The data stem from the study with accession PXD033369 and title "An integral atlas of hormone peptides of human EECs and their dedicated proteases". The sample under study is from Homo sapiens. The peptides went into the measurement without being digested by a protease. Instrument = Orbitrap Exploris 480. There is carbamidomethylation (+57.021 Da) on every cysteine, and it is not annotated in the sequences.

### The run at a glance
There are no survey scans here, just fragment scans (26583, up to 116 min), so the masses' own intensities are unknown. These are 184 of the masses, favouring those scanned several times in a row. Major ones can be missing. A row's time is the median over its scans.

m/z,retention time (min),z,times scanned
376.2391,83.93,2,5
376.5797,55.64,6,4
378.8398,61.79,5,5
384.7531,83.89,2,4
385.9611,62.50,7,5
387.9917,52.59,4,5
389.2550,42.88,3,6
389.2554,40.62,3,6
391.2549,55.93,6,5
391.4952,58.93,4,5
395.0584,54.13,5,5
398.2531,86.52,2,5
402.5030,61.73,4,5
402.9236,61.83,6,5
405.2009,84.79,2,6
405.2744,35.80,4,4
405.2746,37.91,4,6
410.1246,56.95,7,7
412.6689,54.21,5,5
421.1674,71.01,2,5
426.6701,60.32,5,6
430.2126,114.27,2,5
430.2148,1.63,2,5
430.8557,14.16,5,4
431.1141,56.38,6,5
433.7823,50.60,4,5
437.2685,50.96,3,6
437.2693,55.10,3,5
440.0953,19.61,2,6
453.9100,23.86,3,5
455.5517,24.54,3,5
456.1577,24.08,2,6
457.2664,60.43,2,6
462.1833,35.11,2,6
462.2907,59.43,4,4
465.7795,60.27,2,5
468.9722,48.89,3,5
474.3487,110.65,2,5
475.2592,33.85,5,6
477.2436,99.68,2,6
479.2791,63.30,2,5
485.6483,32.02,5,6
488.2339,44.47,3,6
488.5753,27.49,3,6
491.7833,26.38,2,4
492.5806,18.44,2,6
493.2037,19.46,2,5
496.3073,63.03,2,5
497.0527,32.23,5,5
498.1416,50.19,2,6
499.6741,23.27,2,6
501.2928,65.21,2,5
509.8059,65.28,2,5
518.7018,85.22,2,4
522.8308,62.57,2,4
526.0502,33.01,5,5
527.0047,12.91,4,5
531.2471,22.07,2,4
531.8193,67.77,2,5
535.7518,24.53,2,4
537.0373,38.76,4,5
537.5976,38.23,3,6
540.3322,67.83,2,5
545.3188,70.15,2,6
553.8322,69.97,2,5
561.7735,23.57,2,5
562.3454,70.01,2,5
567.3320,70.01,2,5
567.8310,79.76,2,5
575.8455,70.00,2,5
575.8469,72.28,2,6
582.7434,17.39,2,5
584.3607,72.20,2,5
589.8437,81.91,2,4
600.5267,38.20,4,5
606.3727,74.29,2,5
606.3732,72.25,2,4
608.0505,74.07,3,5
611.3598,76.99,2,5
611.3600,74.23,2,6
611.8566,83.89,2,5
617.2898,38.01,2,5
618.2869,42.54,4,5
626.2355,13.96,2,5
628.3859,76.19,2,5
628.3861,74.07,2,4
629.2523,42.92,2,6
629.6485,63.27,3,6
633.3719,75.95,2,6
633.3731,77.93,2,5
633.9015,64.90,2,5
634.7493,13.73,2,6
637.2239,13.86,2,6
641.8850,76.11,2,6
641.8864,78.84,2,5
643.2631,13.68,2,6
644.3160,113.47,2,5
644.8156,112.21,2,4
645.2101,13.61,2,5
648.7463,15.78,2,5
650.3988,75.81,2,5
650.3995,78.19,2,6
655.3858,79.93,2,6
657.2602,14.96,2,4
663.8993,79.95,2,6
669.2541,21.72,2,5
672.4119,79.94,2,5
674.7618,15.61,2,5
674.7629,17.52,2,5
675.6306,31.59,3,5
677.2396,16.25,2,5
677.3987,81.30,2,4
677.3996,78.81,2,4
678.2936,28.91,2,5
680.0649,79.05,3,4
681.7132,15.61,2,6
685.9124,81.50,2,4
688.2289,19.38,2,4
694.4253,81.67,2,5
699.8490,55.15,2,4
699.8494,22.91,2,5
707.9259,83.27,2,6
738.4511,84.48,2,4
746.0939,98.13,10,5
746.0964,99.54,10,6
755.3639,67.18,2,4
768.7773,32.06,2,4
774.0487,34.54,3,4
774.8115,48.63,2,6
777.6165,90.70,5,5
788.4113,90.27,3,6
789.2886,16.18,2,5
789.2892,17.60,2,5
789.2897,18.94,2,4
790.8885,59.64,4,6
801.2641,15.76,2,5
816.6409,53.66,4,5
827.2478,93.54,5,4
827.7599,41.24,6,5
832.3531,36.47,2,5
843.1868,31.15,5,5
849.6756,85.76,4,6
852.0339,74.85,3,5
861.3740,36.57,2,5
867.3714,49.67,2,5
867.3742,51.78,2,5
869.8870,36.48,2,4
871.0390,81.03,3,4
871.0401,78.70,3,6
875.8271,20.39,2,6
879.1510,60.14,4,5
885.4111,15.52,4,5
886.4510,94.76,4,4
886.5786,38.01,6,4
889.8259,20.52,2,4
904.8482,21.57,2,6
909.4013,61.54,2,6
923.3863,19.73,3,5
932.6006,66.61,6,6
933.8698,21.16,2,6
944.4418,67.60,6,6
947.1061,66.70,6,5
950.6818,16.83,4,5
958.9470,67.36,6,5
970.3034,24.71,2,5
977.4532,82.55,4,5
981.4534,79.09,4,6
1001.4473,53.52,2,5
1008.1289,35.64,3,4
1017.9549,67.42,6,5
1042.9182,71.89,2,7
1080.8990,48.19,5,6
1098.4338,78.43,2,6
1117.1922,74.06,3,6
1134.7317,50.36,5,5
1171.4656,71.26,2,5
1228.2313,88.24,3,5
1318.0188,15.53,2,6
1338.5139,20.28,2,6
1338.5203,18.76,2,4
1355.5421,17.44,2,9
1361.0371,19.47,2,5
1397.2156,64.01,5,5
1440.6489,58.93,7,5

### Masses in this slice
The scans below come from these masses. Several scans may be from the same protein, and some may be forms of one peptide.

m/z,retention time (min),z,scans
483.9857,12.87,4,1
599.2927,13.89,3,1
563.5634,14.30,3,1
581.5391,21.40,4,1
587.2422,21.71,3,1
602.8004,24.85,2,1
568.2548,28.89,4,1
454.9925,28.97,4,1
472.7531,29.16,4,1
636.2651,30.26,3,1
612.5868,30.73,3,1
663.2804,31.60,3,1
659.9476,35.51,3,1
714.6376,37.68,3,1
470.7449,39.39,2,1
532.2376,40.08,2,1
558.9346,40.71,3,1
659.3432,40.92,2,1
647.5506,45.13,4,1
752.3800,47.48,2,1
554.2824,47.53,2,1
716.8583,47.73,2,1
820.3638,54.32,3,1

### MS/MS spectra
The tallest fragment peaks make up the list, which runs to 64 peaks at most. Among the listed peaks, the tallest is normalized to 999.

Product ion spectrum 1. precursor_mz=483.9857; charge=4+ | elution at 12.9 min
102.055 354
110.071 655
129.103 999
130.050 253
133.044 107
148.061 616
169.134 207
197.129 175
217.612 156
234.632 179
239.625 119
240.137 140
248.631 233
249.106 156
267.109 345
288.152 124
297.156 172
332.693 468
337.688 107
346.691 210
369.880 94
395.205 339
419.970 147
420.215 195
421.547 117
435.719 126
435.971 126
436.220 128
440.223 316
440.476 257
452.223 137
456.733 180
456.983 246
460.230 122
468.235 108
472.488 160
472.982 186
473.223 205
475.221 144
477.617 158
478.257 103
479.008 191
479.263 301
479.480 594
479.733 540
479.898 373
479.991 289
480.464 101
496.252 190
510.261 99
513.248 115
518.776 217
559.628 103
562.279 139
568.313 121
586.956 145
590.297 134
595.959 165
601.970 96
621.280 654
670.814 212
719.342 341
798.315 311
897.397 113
Matched peaks: 148.06 -> y1, 249.11 -> y2, 798.32 -> y6, 513.25 -> y8^2, 621.28 -> y10^2, 670.81 -> y11^2, 719.34 -> y12^2, 479.90 -> y12^3, 267.11 -> b2, 395.21 -> b3, 496.25 -> b4, 248.63 -> b4^2, 297.16 -> b5^2, 346.69 -> b6^2, 518.78 -> b9^2, 568.31 -> b10^2, 562.28 -> b14^3, 595.96 -> b15^3, 130.05 -> y1-18, 239.63 -> b4-18^2, 288.15 -> b5-18^2, 337.69 -> b6-18^2, 510.26 -> b9-17^2, 479.48 -> parent-18^4, 479.73 -> parent-17^4, 169.13 -> int(PV-28), 197.13 -> int(PV), 102.06 -> imm E, 110.07 -> imm H, 133.04 -> imm C(cam)
Leading candidate: HEKTPVSEKVTKCCTE, 0.99
Source protein: Albumin (ALB, P02769, Bos taurus), a common contaminant

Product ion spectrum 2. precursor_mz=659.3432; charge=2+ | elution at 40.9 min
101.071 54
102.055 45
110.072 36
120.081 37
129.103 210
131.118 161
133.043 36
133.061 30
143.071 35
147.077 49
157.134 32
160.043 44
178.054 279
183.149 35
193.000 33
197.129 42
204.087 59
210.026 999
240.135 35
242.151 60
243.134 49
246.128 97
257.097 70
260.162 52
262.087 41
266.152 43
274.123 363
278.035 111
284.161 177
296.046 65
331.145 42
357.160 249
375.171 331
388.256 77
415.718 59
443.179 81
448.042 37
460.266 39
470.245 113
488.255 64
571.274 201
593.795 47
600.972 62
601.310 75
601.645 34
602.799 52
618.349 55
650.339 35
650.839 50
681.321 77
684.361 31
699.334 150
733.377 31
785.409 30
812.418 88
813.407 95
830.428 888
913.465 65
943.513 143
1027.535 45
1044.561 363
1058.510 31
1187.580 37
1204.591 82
Matched peaks: 260.16 -> y2, 388.26 -> y3, 618.35 -> y5, 733.38 -> y6, 830.43 -> y7, 415.72 -> y7^2, 943.51 -> y8, 1044.56 -> y9, 1204.59 -> y10, 602.80 -> y10^2, 274.12 -> b2, 375.17 -> b3, 488.26 -> b4, 593.80 -> b10^2, 242.15 -> y2-18, 243.13 -> y2-17, 812.42 -> y7-18, 813.41 -> y7-17, 1027.54 -> y9-17, 357.16 -> b3-18, 470.25 -> b4-18, 246.13 -> a2, 650.34 -> parent-18^2, 262.09 -> int(CT), 443.18 -> int(PDTE), 571.27 -> int(PDTEK), 699.33 -> int(PDTEKQ), 101.07 -> imm Q, 102.06 -> imm E, 133.04 -> imm C(cam), 650.84 -> parent-18^2 iso1
Leading candidate: ICTLPDTEKQI, 0.99
Source protein: Albumin (ALB, P02769, Bos taurus), a common contaminant

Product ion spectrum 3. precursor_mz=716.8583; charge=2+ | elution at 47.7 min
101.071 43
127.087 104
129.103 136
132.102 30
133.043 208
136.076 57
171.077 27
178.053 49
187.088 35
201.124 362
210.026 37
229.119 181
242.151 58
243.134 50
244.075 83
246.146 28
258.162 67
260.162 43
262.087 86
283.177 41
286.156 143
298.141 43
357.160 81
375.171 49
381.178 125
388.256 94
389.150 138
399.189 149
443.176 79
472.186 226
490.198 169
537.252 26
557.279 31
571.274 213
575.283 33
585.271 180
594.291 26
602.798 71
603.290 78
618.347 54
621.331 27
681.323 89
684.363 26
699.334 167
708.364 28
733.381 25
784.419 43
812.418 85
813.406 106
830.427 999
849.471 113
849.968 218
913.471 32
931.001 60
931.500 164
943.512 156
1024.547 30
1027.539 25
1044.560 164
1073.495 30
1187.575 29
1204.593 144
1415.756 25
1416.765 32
Against scan 2, the neutral mass is about 115.03 Da heavier. The peaks in common include scan 2's y3, y5, y6, y7, y8, y9, y10 and y10^2. Moved by the same mass: scan 2's b2 to 389.15 (b3 here), b3 to 490.20 (b4 here).
Matched peaks: 132.10 -> y1, 260.16 -> y2, 388.26 -> y3, 618.35 -> y5, 733.38 -> y6, 830.43 -> y7, 943.51 -> y8, 1044.56 -> y9, 1204.59 -> y10, 602.80 -> y10^2, 229.12 -> b2, 389.15 -> b3, 490.20 -> b4, 242.15 -> y2-18, 243.13 -> y2-17, 812.42 -> y7-18, 813.41 -> y7-17, 1027.54 -> y9-17, 1187.58 -> y10-17, 594.29 -> y10-17^2, 472.19 -> b4-18, 585.27 -> b5-18, 201.12 -> a2, 244.08 -> int(CT-18), 262.09 -> int(CT), 357.16 -> int(ICT-18), 375.17 -> int(ICT), 443.18 -> int(PDTE), 571.27 -> int(PDTEK), 699.33 -> int(PDTEKQ), 101.07 -> imm Q, 133.04 -> imm C(cam)
Leading candidate: DICTLPDTEKQI, 0.99
Source protein: Albumin (ALB, P02769, Bos taurus), a common contaminant

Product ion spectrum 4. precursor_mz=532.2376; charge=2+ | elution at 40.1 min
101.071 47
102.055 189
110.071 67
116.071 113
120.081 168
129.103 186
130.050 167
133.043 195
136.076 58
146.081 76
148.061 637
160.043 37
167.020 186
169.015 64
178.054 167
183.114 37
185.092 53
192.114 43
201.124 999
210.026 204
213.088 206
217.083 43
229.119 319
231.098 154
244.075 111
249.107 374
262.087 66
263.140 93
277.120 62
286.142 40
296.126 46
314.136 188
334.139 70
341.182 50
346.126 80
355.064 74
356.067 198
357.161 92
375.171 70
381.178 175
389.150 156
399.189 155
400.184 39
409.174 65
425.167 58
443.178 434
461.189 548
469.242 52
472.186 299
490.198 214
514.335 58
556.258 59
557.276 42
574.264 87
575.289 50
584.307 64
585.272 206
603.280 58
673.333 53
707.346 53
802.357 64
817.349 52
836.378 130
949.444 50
Relative to scan 3, this peptide measures about 369.24 Da lighter. Shared peaks include scan 3's b2, b3 and b4. Moved by the same mass: scan 3's y5 to 249.11 (y2 here), y7 to 461.19 (y4 here).
Matched peaks: 148.06 -> y1, 249.11 -> y2, 461.19 -> y4, 229.12 -> b2, 389.15 -> b3, 490.20 -> b4, 603.28 -> b5, 130.05 -> y1-18, 231.10 -> y2-18, 346.13 -> y3-18, 443.18 -> y4-18, 556.26 -> y5-18, 472.19 -> b4-18, 585.27 -> b5-18, 201.12 -> a2, 575.29 -> a5, 185.09 -> int(PD-28), 213.09 -> int(PD), 217.08 -> int(DT), 244.08 -> int(CT-18), 262.09 -> int(CT), 296.13 -> int(PDT-18), 314.14 -> int(PDT), 357.16 -> int(ICT-18), 375.17 -> int(ICT), 102.06 -> imm E, 133.04 -> imm C(cam)
Leading candidate: DICTLPDTE, 0.99
Source protein: Albumin (ALB, P02769, Bos taurus), a common contaminant

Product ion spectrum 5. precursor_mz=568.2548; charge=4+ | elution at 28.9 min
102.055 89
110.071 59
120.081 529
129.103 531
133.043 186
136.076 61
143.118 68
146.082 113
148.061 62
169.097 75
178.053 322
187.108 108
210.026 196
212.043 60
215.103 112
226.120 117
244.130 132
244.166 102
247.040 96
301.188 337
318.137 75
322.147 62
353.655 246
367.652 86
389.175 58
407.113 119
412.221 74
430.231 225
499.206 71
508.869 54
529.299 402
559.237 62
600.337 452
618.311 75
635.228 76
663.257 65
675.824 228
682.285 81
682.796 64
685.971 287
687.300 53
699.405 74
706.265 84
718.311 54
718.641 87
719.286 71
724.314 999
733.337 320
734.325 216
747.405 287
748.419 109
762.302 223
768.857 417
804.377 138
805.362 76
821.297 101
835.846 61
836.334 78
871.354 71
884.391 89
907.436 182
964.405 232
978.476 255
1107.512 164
Matched peaks: 244.17 -> y2, 301.19 -> y3, 430.23 -> y4, 529.30 -> y5, 600.34 -> y6, 747.41 -> y7, 907.44 -> y8, 978.48 -> y9, 1107.51 -> y10, 618.31 -> y11^2, 675.82 -> y12^2, 733.34 -> y13^2, 768.86 -> y14^2, 804.38 -> y15^2, 884.39 -> y16^2, 964.41 -> y17^2, 685.97 -> y18^3, 724.31 -> y19^3, 215.10 -> b2, 663.26 -> b5, 367.65 -> b6^2, 682.29 -> b12^2, 762.30 -> b13^2, 871.35 -> b15^2, 129.10 -> y1-18, 412.22 -> y4-18, 187.11 -> a2, 244.13 -> int(DK), 102.06 -> imm E, 120.08 -> imm F, 133.04 -> imm C(cam)
Leading candidate: VDKCCAADDKEACFAVEGPK, 0.99
Source protein: Albumin (ALB, P02769, Bos taurus), a common contaminant

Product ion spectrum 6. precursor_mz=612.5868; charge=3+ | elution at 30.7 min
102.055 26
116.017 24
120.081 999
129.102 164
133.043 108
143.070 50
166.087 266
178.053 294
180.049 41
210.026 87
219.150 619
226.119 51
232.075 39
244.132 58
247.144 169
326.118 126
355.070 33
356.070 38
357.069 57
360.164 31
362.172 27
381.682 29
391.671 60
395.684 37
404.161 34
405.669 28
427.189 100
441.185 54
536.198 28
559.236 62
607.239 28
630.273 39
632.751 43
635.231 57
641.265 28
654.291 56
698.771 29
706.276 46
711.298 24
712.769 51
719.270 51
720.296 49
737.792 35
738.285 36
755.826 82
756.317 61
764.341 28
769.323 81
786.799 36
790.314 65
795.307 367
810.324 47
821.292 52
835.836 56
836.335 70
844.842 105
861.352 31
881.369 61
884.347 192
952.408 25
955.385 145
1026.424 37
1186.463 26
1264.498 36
Matched peaks: 166.09 -> y1, 326.12 -> y2, 654.29 -> y5, 769.32 -> y6, 884.35 -> y7, 955.39 -> y8, 1026.42 -> y9, 1186.46 -> y10, 737.79 -> y12^2, 795.31 -> y13^2, 844.84 -> y14^2, 247.14 -> b2, 362.17 -> b3, 810.32 -> b6, 405.67 -> b6^2, 881.37 -> b7, 441.19 -> b7^2, 952.41 -> b8, 720.30 -> b12^2, 755.83 -> b13^2, 835.84 -> b14^2, 786.80 -> y13-17^2, 836.34 -> y14-17^2, 711.30 -> b12-18^2, 219.15 -> a2, 232.08 -> int(CA), 244.13 -> int(DK), 404.16 -> int(DKC), 102.06 -> imm E, 120.08 -> imm F, 133.04 -> imm C(cam)
Leading candidate: FVDKCCAADDKEACF, 0.99
Source protein: Albumin (ALB, P02769, Bos taurus), a common contaminant

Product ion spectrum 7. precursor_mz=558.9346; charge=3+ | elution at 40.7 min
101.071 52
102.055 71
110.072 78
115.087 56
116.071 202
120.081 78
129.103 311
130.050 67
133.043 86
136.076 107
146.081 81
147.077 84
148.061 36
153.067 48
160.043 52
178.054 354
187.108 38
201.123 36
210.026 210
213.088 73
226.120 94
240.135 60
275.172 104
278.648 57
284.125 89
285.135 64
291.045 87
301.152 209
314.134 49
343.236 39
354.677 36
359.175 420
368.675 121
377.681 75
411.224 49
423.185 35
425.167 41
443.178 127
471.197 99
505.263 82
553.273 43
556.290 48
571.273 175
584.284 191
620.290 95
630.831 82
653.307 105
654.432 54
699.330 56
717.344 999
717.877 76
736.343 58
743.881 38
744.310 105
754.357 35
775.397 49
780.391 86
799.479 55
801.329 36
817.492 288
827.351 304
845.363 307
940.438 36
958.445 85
Matched peaks: 147.08 -> y1, 275.17 -> y2, 505.26 -> y4, 620.29 -> y5, 717.34 -> y6, 359.18 -> y6^2, 285.14 -> b2, 471.20 -> b4, 584.28 -> b5, 744.31 -> b6, 845.36 -> b7, 423.19 -> b7^2, 958.45 -> b8, 130.05 -> y1-17, 699.33 -> y6-18, 827.35 -> b7-18, 940.44 -> b8-18, 556.29 -> a5, 213.09 -> int(PD), 314.13 -> int(PDT), 443.18 -> int(PDTE), 571.27 -> int(PDTEK), 101.07 -> imm Q, 102.06 -> imm E, 110.07 -> imm H, 120.08 -> imm F, 133.04 -> imm C(cam)
Leading candidate: FHADICTLPDTEKQ, 0.99
Source protein: Albumin (ALB, P02769, Bos taurus), a common contaminant

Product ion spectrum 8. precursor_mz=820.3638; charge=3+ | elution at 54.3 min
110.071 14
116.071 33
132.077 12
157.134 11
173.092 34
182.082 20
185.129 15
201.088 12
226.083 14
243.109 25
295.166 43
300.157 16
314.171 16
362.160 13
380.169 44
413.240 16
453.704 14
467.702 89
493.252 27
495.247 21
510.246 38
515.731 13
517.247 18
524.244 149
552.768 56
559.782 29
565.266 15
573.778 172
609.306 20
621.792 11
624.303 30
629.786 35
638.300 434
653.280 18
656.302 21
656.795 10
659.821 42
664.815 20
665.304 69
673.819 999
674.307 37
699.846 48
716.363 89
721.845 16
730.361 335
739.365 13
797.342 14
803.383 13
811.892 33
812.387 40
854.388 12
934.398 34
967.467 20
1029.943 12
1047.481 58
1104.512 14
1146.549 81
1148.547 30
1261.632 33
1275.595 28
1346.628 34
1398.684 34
Matched peaks: 116.07 -> y1, 173.09 -> y2, 1029.94 -> b18^2, 803.38 -> b7-17, 1104.51 -> b10-18
Leading candidate: VAFVDKCCAADDKEACFAVEGP, 0.60; else other, 0.40
Source protein: Albumin (ALB, P02769, Bos taurus), a common contaminant, if the peptide is right

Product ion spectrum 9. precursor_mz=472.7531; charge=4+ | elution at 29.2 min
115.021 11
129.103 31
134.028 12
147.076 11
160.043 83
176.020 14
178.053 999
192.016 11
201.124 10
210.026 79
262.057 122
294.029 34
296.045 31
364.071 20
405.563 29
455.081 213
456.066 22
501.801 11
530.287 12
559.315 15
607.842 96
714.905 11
Matched peaks: 147.08 -> y1, 501.80 -> y8^2, 559.32 -> y9^2, 607.84 -> y10^2, 405.56 -> y10^3, 714.91 -> y12^2, 530.29 -> y13^3
Leading candidate: ADICTLPDTEKQIKKQ, 0.90
Source protein: Albumin (ALB, P02769, Bos taurus), a common contaminant

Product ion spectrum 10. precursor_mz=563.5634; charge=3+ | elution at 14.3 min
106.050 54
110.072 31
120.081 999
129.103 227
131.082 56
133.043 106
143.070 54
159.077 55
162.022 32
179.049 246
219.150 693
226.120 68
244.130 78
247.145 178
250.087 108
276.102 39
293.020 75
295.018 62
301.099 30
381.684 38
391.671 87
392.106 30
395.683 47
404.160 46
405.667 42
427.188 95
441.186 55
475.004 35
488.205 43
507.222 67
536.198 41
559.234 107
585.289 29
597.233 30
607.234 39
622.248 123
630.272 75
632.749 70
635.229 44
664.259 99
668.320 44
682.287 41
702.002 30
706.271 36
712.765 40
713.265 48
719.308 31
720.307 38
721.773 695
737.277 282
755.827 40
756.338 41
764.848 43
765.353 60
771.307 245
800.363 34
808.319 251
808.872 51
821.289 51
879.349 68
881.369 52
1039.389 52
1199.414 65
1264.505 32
Against scan 6, the neutral mass is about 147.07 Da lighter. Shared peaks include scan 6's b2, b6^2, b7, b7^2, b12^2 and b13^2. Moved by the same mass: scan 6's y2 to 179.05 (y1 here), y5 to 507.22 (y4 here), y6 to 622.25 (y5 here), y7 to 737.28 (y6 here), y8 to 808.32 (y7 here).
Matched peaks: 179.05 -> y1, 250.09 -> y2, 507.22 -> y4, 622.25 -> y5, 737.28 -> y6, 808.32 -> y7, 879.35 -> y8, 1039.39 -> y9, 1199.41 -> y10, 664.26 -> y11^2, 721.77 -> y12^2, 771.31 -> y13^2, 247.15 -> b2, 405.67 -> b6^2, 881.37 -> b7, 441.19 -> b7^2, 720.31 -> b12^2, 755.83 -> b13^2, 712.77 -> y12-18^2, 713.27 -> y12-17^2, 219.15 -> a2, 244.13 -> int(DK), 392.11 -> int(CCA), 404.16 -> int(DKC), 120.08 -> imm F, 133.04 -> imm C(cam)
Leading candidate: FVDKCCAADDKEAC, 0.99
Source protein: Albumin (ALB, P02769, Bos taurus), a common contaminant

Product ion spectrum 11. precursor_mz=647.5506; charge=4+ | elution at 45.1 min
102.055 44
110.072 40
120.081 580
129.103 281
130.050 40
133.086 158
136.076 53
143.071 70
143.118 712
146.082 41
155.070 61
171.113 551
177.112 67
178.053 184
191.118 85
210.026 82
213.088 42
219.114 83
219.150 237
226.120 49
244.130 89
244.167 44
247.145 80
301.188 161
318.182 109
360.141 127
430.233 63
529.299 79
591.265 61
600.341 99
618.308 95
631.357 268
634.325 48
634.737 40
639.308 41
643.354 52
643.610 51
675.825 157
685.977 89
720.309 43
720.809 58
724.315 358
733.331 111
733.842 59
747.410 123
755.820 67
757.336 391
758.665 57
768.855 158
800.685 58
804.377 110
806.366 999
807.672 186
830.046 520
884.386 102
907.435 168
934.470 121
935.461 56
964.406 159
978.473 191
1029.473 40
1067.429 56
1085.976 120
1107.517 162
Against scan 5, this peptide measures about 317.18 Da heavier. Recurring here: scan 5's y12^2, y13^2, y14^2, y15^2, y16^2, y17^2, y18^3 and y19^3.
Matched peaks: 244.17 -> y2, 301.19 -> y3, 430.23 -> y4, 529.30 -> y5, 600.34 -> y6, 747.41 -> y7, 907.44 -> y8, 978.47 -> y9, 1107.52 -> y10, 618.31 -> y11^2, 675.83 -> y12^2, 733.33 -> y13^2, 768.86 -> y14^2, 804.38 -> y15^2, 884.39 -> y16^2, 964.41 -> y17^2, 685.98 -> y18^3, 1085.98 -> y19^2, 724.32 -> y19^3, 757.34 -> y20^3, 806.37 -> y21^3, 830.05 -> y22^3, 171.11 -> b2, 318.18 -> b3, 129.10 -> y1-18, 643.35 -> b6-17, 143.12 -> a2, 191.12 -> int(AF-28), 219.11 -> int(AF), 219.15 -> int(FV-28), 244.13 -> int(DK), 247.15 -> int(FV), 102.06 -> imm E, 120.08 -> imm F
Leading candidate: VAFVDKCCAADDKEACFAVEGPK, 0.99
Source protein: Albumin (ALB, P02769, Bos taurus), a common contaminant

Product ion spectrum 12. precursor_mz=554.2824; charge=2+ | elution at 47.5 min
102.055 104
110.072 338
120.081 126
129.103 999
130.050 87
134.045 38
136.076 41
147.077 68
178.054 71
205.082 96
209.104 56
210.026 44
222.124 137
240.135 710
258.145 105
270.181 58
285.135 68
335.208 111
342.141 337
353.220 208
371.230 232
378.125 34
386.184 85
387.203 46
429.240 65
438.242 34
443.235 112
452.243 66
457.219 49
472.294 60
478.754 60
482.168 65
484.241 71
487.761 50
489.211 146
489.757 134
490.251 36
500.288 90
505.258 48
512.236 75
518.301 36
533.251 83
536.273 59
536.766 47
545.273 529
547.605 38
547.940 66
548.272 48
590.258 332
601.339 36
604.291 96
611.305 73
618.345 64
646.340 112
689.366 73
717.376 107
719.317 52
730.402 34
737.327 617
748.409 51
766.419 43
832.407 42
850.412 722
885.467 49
Matched peaks: 134.05 -> y1, 205.08 -> y2, 342.14 -> y3, 489.21 -> y4, 590.26 -> y5, 737.33 -> y6, 850.41 -> y7, 489.76 -> y8^2, 258.15 -> b2, 371.23 -> b3, 518.30 -> b4, 766.42 -> b6, 452.24 -> b7^2, 487.76 -> b8^2, 719.32 -> y6-18, 832.41 -> y7-18, 240.14 -> b2-18, 353.22 -> b3-18, 500.29 -> b4-18, 601.34 -> b5-18, 748.41 -> b6-18, 885.47 -> b7-18, 443.24 -> b7-18^2, 478.75 -> b8-18^2, 102.06 -> a1, 545.27 -> parent-18^2, 209.10 -> int(HA), 285.14 -> int(FH), 386.18 -> int(TFH), 457.22 -> int(TFHA), 533.25 -> int(FTFH), 110.07 -> imm H, 120.08 -> imm F
Leading candidate: EKLFTFHAD, 0.90
Source protein: Albumin (ALB, P02769, Bos taurus), a common contaminant

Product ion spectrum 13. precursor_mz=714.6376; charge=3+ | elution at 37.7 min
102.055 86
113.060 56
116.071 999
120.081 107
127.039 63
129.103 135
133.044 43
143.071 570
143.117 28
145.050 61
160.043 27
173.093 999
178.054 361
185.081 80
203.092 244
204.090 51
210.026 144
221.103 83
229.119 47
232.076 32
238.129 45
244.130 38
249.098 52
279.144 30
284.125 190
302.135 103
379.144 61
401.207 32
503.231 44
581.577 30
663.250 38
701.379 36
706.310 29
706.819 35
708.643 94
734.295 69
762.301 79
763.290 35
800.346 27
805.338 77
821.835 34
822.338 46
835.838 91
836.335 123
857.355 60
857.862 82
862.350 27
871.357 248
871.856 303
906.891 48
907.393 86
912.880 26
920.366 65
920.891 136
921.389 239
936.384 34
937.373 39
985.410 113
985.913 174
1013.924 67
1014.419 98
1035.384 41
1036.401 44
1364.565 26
Relative to scan 5, this peptide measures about 128.10 Da lighter. Shared peaks include that scan's b13^2 and b15^2. Shifted by that mass: scan 5's y2 to 116.07 (y1 here), y3 to 173.09 (y2 here), y4 to 302.14 (y3 here), y5 to 401.21 (y4 here).
Matched peaks: 116.07 -> y1, 173.09 -> y2, 302.14 -> y3, 401.21 -> y4, 503.23 -> b4, 734.30 -> b6, 805.34 -> b7, 920.37 -> b8, 1035.38 -> b9, 762.30 -> b13^2, 835.84 -> b14^2, 871.36 -> b15^2, 920.89 -> b16^2, 985.41 -> b17^2, 1013.92 -> b18^2, 284.13 -> y3-18, 862.35 -> b15-18^2, 708.64 -> parent-18^3, 229.12 -> int(VE), 232.08 -> int(CA), 244.13 -> int(DK), 379.14 -> int(ACF), 102.06 -> imm E, 120.08 -> imm F, 133.04 -> imm C(cam), 836.34 -> b14^2 iso1, 871.86 -> b15^2 iso1, 921.39 -> b16^2 iso1, 985.91 -> b17^2 iso1, 1014.42 -> b18^2 iso1
Leading candidate: VDKCCAADDKEACFAVEGP, 0.99
Source protein: Albumin (ALB, P02769, Bos taurus), a common contaminant

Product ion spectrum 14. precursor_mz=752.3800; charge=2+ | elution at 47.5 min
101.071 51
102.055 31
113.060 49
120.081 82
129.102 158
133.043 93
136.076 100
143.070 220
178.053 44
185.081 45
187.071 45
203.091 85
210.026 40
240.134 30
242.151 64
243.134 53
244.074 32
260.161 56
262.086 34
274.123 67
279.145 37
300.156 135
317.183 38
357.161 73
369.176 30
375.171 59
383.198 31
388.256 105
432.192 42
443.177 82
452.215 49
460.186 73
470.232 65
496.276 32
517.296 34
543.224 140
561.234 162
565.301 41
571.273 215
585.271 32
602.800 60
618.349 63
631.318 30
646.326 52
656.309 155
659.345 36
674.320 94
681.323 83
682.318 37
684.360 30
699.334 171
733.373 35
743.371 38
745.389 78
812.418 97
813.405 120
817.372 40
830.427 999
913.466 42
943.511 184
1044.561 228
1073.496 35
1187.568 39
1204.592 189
Relative to scan 3, this peptide measures about 71.04 Da heavier. Recurring here: that scan's y3, y5, y6, y7, y8, y9, y10 and y10^2. Moved by the same mass: that scan's b2 to 300.16 (b3 here), b3 to 460.19 (b4 here), b4 to 561.23 (b5 here).
Matched peaks: 260.16 -> y2, 388.26 -> y3, 517.30 -> y4, 618.35 -> y5, 733.37 -> y6, 830.43 -> y7, 943.51 -> y8, 1044.56 -> y9, 1204.59 -> y10, 602.80 -> y10^2, 659.35 -> y11^2, 187.07 -> b2, 300.16 -> b3, 460.19 -> b4, 561.23 -> b5, 674.32 -> b6, 242.15 -> y2-18, 243.13 -> y2-17, 812.42 -> y7-18, 813.41 -> y7-17, 1187.57 -> y10-17, 543.22 -> b5-18, 656.31 -> b6-18, 432.19 -> a4, 646.33 -> a6, 743.37 -> parent-18^2, 244.07 -> int(CT-18), 262.09 -> int(CT), 274.12 -> int(IC), 357.16 -> int(ICT-18), 375.17 -> int(ICT), 443.18 -> int(PDTE), 571.27 -> int(PDTEK), 699.33 -> int(PDTEKQ), 101.07 -> imm Q, 102.06 -> imm E, 133.04 -> imm C(cam)
Leading candidate: ADICTLPDTEKQI, 0.90
Source protein: Albumin (ALB, P02769, Bos taurus), a common contaminant

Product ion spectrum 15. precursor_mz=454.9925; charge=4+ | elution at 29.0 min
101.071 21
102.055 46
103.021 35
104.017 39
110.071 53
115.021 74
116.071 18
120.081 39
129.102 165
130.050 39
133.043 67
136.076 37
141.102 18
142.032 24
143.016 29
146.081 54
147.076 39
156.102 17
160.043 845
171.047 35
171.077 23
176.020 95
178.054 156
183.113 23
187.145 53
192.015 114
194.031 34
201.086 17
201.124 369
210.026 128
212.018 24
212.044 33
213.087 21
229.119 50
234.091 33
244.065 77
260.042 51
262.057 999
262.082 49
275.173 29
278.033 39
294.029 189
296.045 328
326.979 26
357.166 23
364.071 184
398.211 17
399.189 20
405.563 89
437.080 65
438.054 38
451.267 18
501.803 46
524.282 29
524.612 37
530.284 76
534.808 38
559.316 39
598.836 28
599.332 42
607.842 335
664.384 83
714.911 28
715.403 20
Compared with scan 9, the neutral mass is about 71.04 Da lighter. Shared peaks include scan 9's y1, y8^2, y9^2, y10^2, y10^3, y12^2 and y13^3.
Matched peaks: 147.08 -> y1, 275.17 -> y2, 501.80 -> y8^2, 559.32 -> y9^2, 607.84 -> y10^2, 405.56 -> y10^3, 664.38 -> y11^2, 714.91 -> y12^2, 530.28 -> y13^3, 229.12 -> b2, 130.05 -> y1-17, 598.84 -> y10-18^2, 599.33 -> y10-17^2, 201.12 -> a2, 101.07 -> imm Q, 102.06 -> imm E, 133.04 -> imm C(cam)
Leading candidate: DICTLPDTEKQIKKQ, 0.99
Source protein: Albumin (ALB, P02769, Bos taurus), a common contaminant

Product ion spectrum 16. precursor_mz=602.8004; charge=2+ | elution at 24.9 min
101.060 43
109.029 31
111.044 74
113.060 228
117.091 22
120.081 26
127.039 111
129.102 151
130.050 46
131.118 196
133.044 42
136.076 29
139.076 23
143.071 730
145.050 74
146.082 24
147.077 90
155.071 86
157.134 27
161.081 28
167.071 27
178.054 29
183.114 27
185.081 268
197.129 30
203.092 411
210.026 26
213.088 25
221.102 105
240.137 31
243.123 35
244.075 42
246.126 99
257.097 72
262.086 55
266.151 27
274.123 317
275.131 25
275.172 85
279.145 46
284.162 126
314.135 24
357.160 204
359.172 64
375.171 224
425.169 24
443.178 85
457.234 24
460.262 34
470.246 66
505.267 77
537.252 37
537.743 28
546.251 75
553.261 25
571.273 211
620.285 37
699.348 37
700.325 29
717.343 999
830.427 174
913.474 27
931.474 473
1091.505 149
Against scan 2, this peptide measures about 113.09 Da lighter. Recurring here: that scan's b2 and b3. Shifted by that mass: that scan's y2 to 147.08 (y1 here), y3 to 275.17 (y2 here), y5 to 505.27 (y4 here), y6 to 620.29 (y5 here), y7 to 717.34 (y6 here).
Matched peaks: 147.08 -> y1, 275.17 -> y2, 505.27 -> y4, 620.29 -> y5, 717.34 -> y6, 359.17 -> y6^2, 830.43 -> y7, 931.47 -> y8, 1091.51 -> y9, 546.25 -> y9^2, 274.12 -> b2, 375.17 -> b3, 700.33 -> b6, 130.05 -> y1-17, 913.47 -> y8-18, 457.23 -> y8-18^2, 537.25 -> y9-18^2, 537.74 -> y9-17^2, 357.16 -> b3-18, 470.25 -> b4-18, 246.13 -> a2, 213.09 -> int(PD), 244.08 -> int(CT-18), 262.09 -> int(CT), 314.14 -> int(PDT), 443.18 -> int(PDTE), 571.27 -> int(PDTEK), 133.04 -> imm C(cam)
Leading candidate: ICTLPDTEKQ, 0.99
Source protein: Albumin (ALB, P02769, Bos taurus), a common contaminant

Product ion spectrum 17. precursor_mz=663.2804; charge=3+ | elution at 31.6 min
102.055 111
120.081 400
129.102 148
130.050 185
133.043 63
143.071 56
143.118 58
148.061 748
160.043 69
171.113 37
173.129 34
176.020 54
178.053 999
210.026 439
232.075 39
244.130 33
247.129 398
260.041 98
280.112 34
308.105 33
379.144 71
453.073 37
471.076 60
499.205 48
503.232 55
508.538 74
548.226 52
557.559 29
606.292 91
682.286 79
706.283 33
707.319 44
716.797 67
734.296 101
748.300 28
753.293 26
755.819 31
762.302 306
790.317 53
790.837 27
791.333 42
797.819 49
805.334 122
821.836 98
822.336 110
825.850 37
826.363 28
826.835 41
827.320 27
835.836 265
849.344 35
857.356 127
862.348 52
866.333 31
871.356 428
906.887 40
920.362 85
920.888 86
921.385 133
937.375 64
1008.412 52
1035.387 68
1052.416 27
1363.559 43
Against scan 13, this peptide measures about 154.07 Da lighter. Shared peaks include scan 13's b6, b7, b8, b9, b13^2, b14^2, b15^2 and b16^2. Moved by the same mass: that scan's y3 to 148.06 (y1 here), y4 to 247.13 (y2 here).
Matched peaks: 148.06 -> y1, 247.13 -> y2, 503.23 -> b4, 734.30 -> b6, 805.33 -> b7, 920.36 -> b8, 1035.39 -> b9, 1363.56 -> b12, 682.29 -> b12^2, 762.30 -> b13^2, 835.84 -> b14^2, 871.36 -> b15^2, 920.89 -> b16^2, 130.05 -> y1-18, 753.29 -> b13-18^2, 826.84 -> b14-18^2, 827.32 -> b14-17^2, 862.35 -> b15-18^2, 143.12 -> int(AV-28), 171.11 -> int(AV), 232.08 -> int(CA), 244.13 -> int(DK), 280.11 -> int(CF-28), 308.11 -> int(CF), 379.14 -> int(ACF), 102.06 -> imm E, 120.08 -> imm F, 133.04 -> imm C(cam), 921.39 -> b16^2 iso1
Leading candidate: VDKCCAADDKEACFAVE, 0.99
Source protein: Albumin (ALB, P02769, Bos taurus), a common contaminant

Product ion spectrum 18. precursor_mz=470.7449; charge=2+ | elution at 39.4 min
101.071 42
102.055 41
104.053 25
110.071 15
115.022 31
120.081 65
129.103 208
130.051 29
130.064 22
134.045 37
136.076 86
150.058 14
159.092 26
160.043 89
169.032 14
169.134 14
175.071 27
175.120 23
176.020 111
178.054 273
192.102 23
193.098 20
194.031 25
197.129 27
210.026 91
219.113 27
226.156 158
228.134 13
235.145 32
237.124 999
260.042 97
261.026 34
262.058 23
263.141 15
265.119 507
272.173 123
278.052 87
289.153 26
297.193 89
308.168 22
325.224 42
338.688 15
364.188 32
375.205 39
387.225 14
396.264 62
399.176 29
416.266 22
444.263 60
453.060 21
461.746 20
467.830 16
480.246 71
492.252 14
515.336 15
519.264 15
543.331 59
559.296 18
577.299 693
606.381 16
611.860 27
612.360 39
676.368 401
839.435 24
Matched peaks: 134.05 -> y1, 480.25 -> y4, 577.30 -> y5, 289.15 -> y5^2, 676.37 -> y6, 338.69 -> y6^2, 839.44 -> y7, 265.12 -> b2, 364.19 -> b3, 237.12 -> a2, 169.13 -> int(VP-28), 197.13 -> int(VP), 219.11 -> int(AF), 226.16 -> int(PK), 235.15 -> int(YV-28), 263.14 -> int(YV), 297.19 -> int(PKA), 325.22 -> int(VPK), 396.26 -> int(VPKA), 444.26 -> int(PKAF), 120.08 -> imm F, 136.08 -> imm Y
Leading candidate: TYVPKAFD, 0.99
Source protein: Albumin (ALB, P02769, Bos taurus), a common contaminant

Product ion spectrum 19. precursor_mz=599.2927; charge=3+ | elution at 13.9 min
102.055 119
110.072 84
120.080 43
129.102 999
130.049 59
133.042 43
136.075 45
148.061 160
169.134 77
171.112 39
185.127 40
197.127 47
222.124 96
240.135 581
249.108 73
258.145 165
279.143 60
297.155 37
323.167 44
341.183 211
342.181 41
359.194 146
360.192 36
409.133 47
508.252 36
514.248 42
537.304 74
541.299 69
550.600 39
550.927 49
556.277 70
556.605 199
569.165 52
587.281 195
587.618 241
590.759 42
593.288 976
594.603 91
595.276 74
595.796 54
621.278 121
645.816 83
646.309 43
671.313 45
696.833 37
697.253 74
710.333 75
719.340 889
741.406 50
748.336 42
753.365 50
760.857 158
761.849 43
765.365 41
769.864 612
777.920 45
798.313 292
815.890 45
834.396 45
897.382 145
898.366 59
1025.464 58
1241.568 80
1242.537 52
Compared with scan 1, the neutral mass is about 137.06 Da lighter. The peaks in common include scan 1's y1, y2, y6, y10^2 and y12^2. Shifted by that mass: scan 1's b3 to 258.15 (b2 here), b4 to 359.19 (b3 here).
Matched peaks: 148.06 -> y1, 249.11 -> y2, 569.17 -> y4, 798.31 -> y6, 897.38 -> y7, 621.28 -> y10^2, 719.34 -> y12^2, 769.86 -> y13^2, 556.28 -> y14^3, 258.15 -> b2, 359.19 -> b3, 130.05 -> y1-18, 710.33 -> y12-18^2, 760.86 -> y13-18^2, 240.14 -> b2-18, 341.18 -> b3-18, 537.30 -> b5-18, 541.30 -> b10-18^2, 102.06 -> a1, 593.29 -> parent-18^3, 169.13 -> int(PV-28), 197.13 -> int(PV), 133.04 -> imm C(cam)
Leading candidate: EKTPVSEKVTKCCTE, 0.99
Source protein: Albumin (ALB, P02769, Bos taurus), a common contaminant

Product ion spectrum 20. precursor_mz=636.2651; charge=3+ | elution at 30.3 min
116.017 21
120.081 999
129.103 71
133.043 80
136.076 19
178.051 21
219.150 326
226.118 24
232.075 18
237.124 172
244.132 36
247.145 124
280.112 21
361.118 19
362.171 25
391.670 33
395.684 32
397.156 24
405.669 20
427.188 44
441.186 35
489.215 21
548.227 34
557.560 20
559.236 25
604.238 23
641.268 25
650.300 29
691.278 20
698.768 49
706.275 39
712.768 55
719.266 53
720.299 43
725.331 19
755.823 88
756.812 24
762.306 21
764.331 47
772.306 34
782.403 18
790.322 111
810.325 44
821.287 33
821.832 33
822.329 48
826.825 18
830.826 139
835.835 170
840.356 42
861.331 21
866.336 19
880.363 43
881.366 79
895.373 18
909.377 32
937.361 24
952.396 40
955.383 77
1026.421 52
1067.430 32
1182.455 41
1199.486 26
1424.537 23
Against scan 6, this peptide measures about 71.03 Da heavier. The peaks in common include scan 6's b6, b6^2, b7, b7^2, b8, b12^2, b13^2 and b14^2. Shifted by that mass: that scan's y1 to 237.12 (y2 here), y2 to 397.16 (y3 here), y5 to 725.33 (y6 here), y6 to 840.36 (y7 here), y7 to 955.38 (y8 here).
Matched peaks: 237.12 -> y2, 397.16 -> y3, 725.33 -> y6, 840.36 -> y7, 955.38 -> y8, 1026.42 -> y9, 830.83 -> y14^2, 880.36 -> y15^2, 247.15 -> b2, 362.17 -> b3, 650.30 -> b5, 810.33 -> b6, 405.67 -> b6^2, 881.37 -> b7, 441.19 -> b7^2, 952.40 -> b8, 1067.43 -> b9, 1182.46 -> b10, 720.30 -> b12^2, 755.82 -> b13^2, 835.84 -> b14^2, 909.38 -> b15^2, 826.83 -> b14-18^2, 219.15 -> a2, 232.08 -> int(CA), 361.12 -> int(EAC), 489.22 -> int(KEAC), 120.08 -> imm F, 133.04 -> imm C(cam)
Leading candidate: FVDKCCAADDKEACFA, 0.99
Source protein: Albumin (ALB, P02769, Bos taurus), a common contaminant

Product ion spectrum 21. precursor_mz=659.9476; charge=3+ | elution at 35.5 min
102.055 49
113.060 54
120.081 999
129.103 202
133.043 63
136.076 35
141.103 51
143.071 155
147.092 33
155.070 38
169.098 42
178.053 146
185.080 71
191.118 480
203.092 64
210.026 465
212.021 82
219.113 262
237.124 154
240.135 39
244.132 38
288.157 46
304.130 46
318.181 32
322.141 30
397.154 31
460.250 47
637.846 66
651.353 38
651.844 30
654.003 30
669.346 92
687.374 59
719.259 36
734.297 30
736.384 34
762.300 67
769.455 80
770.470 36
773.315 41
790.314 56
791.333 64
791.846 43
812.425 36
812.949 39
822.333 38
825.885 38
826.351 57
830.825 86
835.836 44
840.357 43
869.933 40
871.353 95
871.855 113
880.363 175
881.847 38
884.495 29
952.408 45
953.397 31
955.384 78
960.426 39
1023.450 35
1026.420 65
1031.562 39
Compared with scan 20, the neutral mass is about 71.05 Da heavier. The peaks in common include that scan's y2, y3, y7, y8, y9, y14^2 and y15^2. Moved by the same mass, divided by the ion's charge: that scan's b7 to 952.41 (b8 here), b8 to 1023.45 (b9 here), b13^2 to 791.33 (b14^2 here), b14^2 to 871.35 (b15^2 here).
Matched peaks: 237.12 -> y2, 397.15 -> y3, 840.36 -> y7, 955.38 -> y8, 1026.42 -> y9, 773.32 -> y13^2, 830.83 -> y14^2, 880.36 -> y15^2, 219.11 -> b2, 318.18 -> b3, 952.41 -> b8, 1023.45 -> b9, 791.33 -> b14^2, 871.35 -> b15^2, 871.86 -> y15-17^2, 191.12 -> a2, 102.06 -> imm E, 120.08 -> imm F, 133.04 -> imm C(cam)
Leading candidate: AFVDKCCAADDKEACFA, 0.99
Source protein: Albumin (ALB, P02769, Bos taurus), a common contaminant

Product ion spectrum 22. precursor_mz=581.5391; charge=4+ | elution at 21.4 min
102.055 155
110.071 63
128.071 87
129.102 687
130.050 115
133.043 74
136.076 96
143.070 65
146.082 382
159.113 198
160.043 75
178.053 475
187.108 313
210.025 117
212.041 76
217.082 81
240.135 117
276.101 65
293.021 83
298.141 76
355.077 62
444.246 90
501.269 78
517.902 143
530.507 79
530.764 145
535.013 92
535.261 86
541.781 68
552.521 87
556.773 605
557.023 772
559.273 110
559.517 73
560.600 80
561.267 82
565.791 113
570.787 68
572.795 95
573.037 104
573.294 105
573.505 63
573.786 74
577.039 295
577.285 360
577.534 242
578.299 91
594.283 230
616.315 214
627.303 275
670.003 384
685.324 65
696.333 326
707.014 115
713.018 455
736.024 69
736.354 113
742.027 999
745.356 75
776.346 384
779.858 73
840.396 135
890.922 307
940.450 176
Matched peaks: 276.10 -> y2, 501.27 -> y8^2, 565.79 -> y9^2, 616.32 -> y10^2, 696.33 -> y11^2, 776.35 -> y12^2, 517.90 -> y12^3, 840.40 -> y13^2, 560.60 -> y13^3, 890.92 -> y14^2, 594.28 -> y14^3, 940.45 -> y15^2, 627.30 -> y15^3, 670.00 -> y16^3, 713.02 -> y17^3, 535.01 -> y17^4, 742.03 -> y18^3, 556.77 -> y18^4, 187.11 -> b2, 444.25 -> b4, 685.32 -> y5-17, 298.14 -> b3-18, 159.11 -> a2, 577.04 -> parent-18^4, 577.29 -> parent-17^4, 217.08 -> int(SE), 102.06 -> imm E, 133.04 -> imm C(cam), 535.26 -> y17^4 iso1, 557.02 -> y18^4 iso1, 577.53 -> parent-17^4 iso1
Leading candidate: VSEKVTKCCTESLVNRRPC, 0.99
Source protein: Albumin (ALB, P02769, Bos taurus), a common contaminant

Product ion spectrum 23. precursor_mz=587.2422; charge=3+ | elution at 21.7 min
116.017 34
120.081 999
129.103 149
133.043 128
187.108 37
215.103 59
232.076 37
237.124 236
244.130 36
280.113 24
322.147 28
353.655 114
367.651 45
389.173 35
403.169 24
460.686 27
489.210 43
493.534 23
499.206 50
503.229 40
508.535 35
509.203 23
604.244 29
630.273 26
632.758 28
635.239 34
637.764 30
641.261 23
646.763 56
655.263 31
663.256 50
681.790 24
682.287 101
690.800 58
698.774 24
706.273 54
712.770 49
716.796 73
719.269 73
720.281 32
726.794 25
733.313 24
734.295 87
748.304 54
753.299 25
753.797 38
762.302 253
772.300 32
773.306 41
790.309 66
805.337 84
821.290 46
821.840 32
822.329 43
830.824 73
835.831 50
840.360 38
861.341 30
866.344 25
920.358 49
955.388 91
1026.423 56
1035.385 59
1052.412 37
Against scan 20, the neutral mass is about 147.07 Da lighter. Recurring here: scan 20's y2, y7, y8, y9 and y14^2. Moved by the same mass, divided by the ion's charge: that scan's b3 to 215.10 (b2 here), b5 to 503.23 (b4 here), b6 to 663.26 (b5 here), b7 to 734.30 (b6 here), b7^2 to 367.65 (b6^2 here).
Matched peaks: 237.12 -> y2, 840.36 -> y7, 955.39 -> y8, 1026.42 -> y9, 773.31 -> y13^2, 830.82 -> y14^2, 215.10 -> b2, 503.23 -> b4, 663.26 -> b5, 734.30 -> b6, 367.65 -> b6^2, 805.34 -> b7, 403.17 -> b7^2, 920.36 -> b8, 460.69 -> b8^2, 1035.39 -> b9, 646.76 -> b11^2, 682.29 -> b12^2, 762.30 -> b13^2, 835.83 -> b14^2, 637.76 -> b11-18^2, 753.30 -> b13-18^2, 753.80 -> b13-17^2, 187.11 -> a2, 232.08 -> int(CA), 244.13 -> int(DK), 489.21 -> int(KEAC), 120.08 -> imm F, 133.04 -> imm C(cam)
Leading candidate: VDKCCAADDKEACFA, 0.99
Source protein: Albumin (ALB, P02769, Bos taurus), a common contaminant

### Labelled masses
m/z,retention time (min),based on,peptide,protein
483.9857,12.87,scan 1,HEKTPVSEKVTKCCTE,"ALB of Bos taurus, a contaminant"
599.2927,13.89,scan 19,EKTPVSEKVTKCCTE,"ALB of Bos taurus, a contaminant"
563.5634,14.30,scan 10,FVDKCCAADDKEAC,"ALB of Bos taurus, a contaminant"
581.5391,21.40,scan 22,VSEKVTKCCTESLVNRRPC,"ALB of Bos taurus, a contaminant"
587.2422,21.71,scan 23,VDKCCAADDKEACFA,"ALB of Bos taurus, a contaminant"
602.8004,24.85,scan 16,ICTLPDTEKQ,"ALB of Bos taurus, a contaminant"
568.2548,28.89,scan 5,VDKCCAADDKEACFAVEGPK,"ALB of Bos taurus, a contaminant"
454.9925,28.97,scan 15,DICTLPDTEKQIKKQ,"ALB of Bos taurus, a contaminant"
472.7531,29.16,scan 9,ADICTLPDTEKQIKKQ,"ALB of Bos taurus, a contaminant"
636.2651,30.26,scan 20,FVDKCCAADDKEACFA,"ALB of Bos taurus, a contaminant"
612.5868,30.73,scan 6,FVDKCCAADDKEACF,"ALB of Bos taurus, a contaminant"
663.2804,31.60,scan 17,VDKCCAADDKEACFAVE,"ALB of Bos taurus, a contaminant"
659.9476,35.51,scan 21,AFVDKCCAADDKEACFA,"ALB of Bos taurus, a contaminant"
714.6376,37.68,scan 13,VDKCCAADDKEACFAVEGP,"ALB of Bos taurus, a contaminant"
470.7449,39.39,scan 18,TYVPKAFD,"ALB of Bos taurus, a contaminant"
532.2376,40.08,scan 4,DICTLPDTE,"ALB of Bos taurus, a contaminant"
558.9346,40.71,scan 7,FHADICTLPDTEKQ,"ALB of Bos taurus, a contaminant"
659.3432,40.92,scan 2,ICTLPDTEKQI,"ALB of Bos taurus, a contaminant"
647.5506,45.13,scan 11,VAFVDKCCAADDKEACFAVEGPK,"ALB of Bos taurus, a contaminant"
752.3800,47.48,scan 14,ADICTLPDTEKQI,"ALB of Bos taurus, a contaminant"
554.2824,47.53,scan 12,EKLFTFHAD,"ALB of Bos taurus, a contaminant"
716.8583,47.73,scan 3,DICTLPDTEKQI,"ALB of Bos taurus, a contaminant"
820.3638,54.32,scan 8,VAFVDKCCAADDKEACFAVEGP (uncertain),"ALB of Bos taurus, a contaminant, if the peptide is right"

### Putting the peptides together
- Scans 1, 2, 3, 4, 5, 6, 7, 9, 10, 11, 12, 13, 14, 15, 16, 17, 18, 19, 20, 21, 22 and 23: 22 peptides of Albumin (ALB, P02769, Bos taurus), a common contaminant. These scans cover residues 487-510, 519-549 and 575-597 of its 607 residues. Scan 8 may belong here too.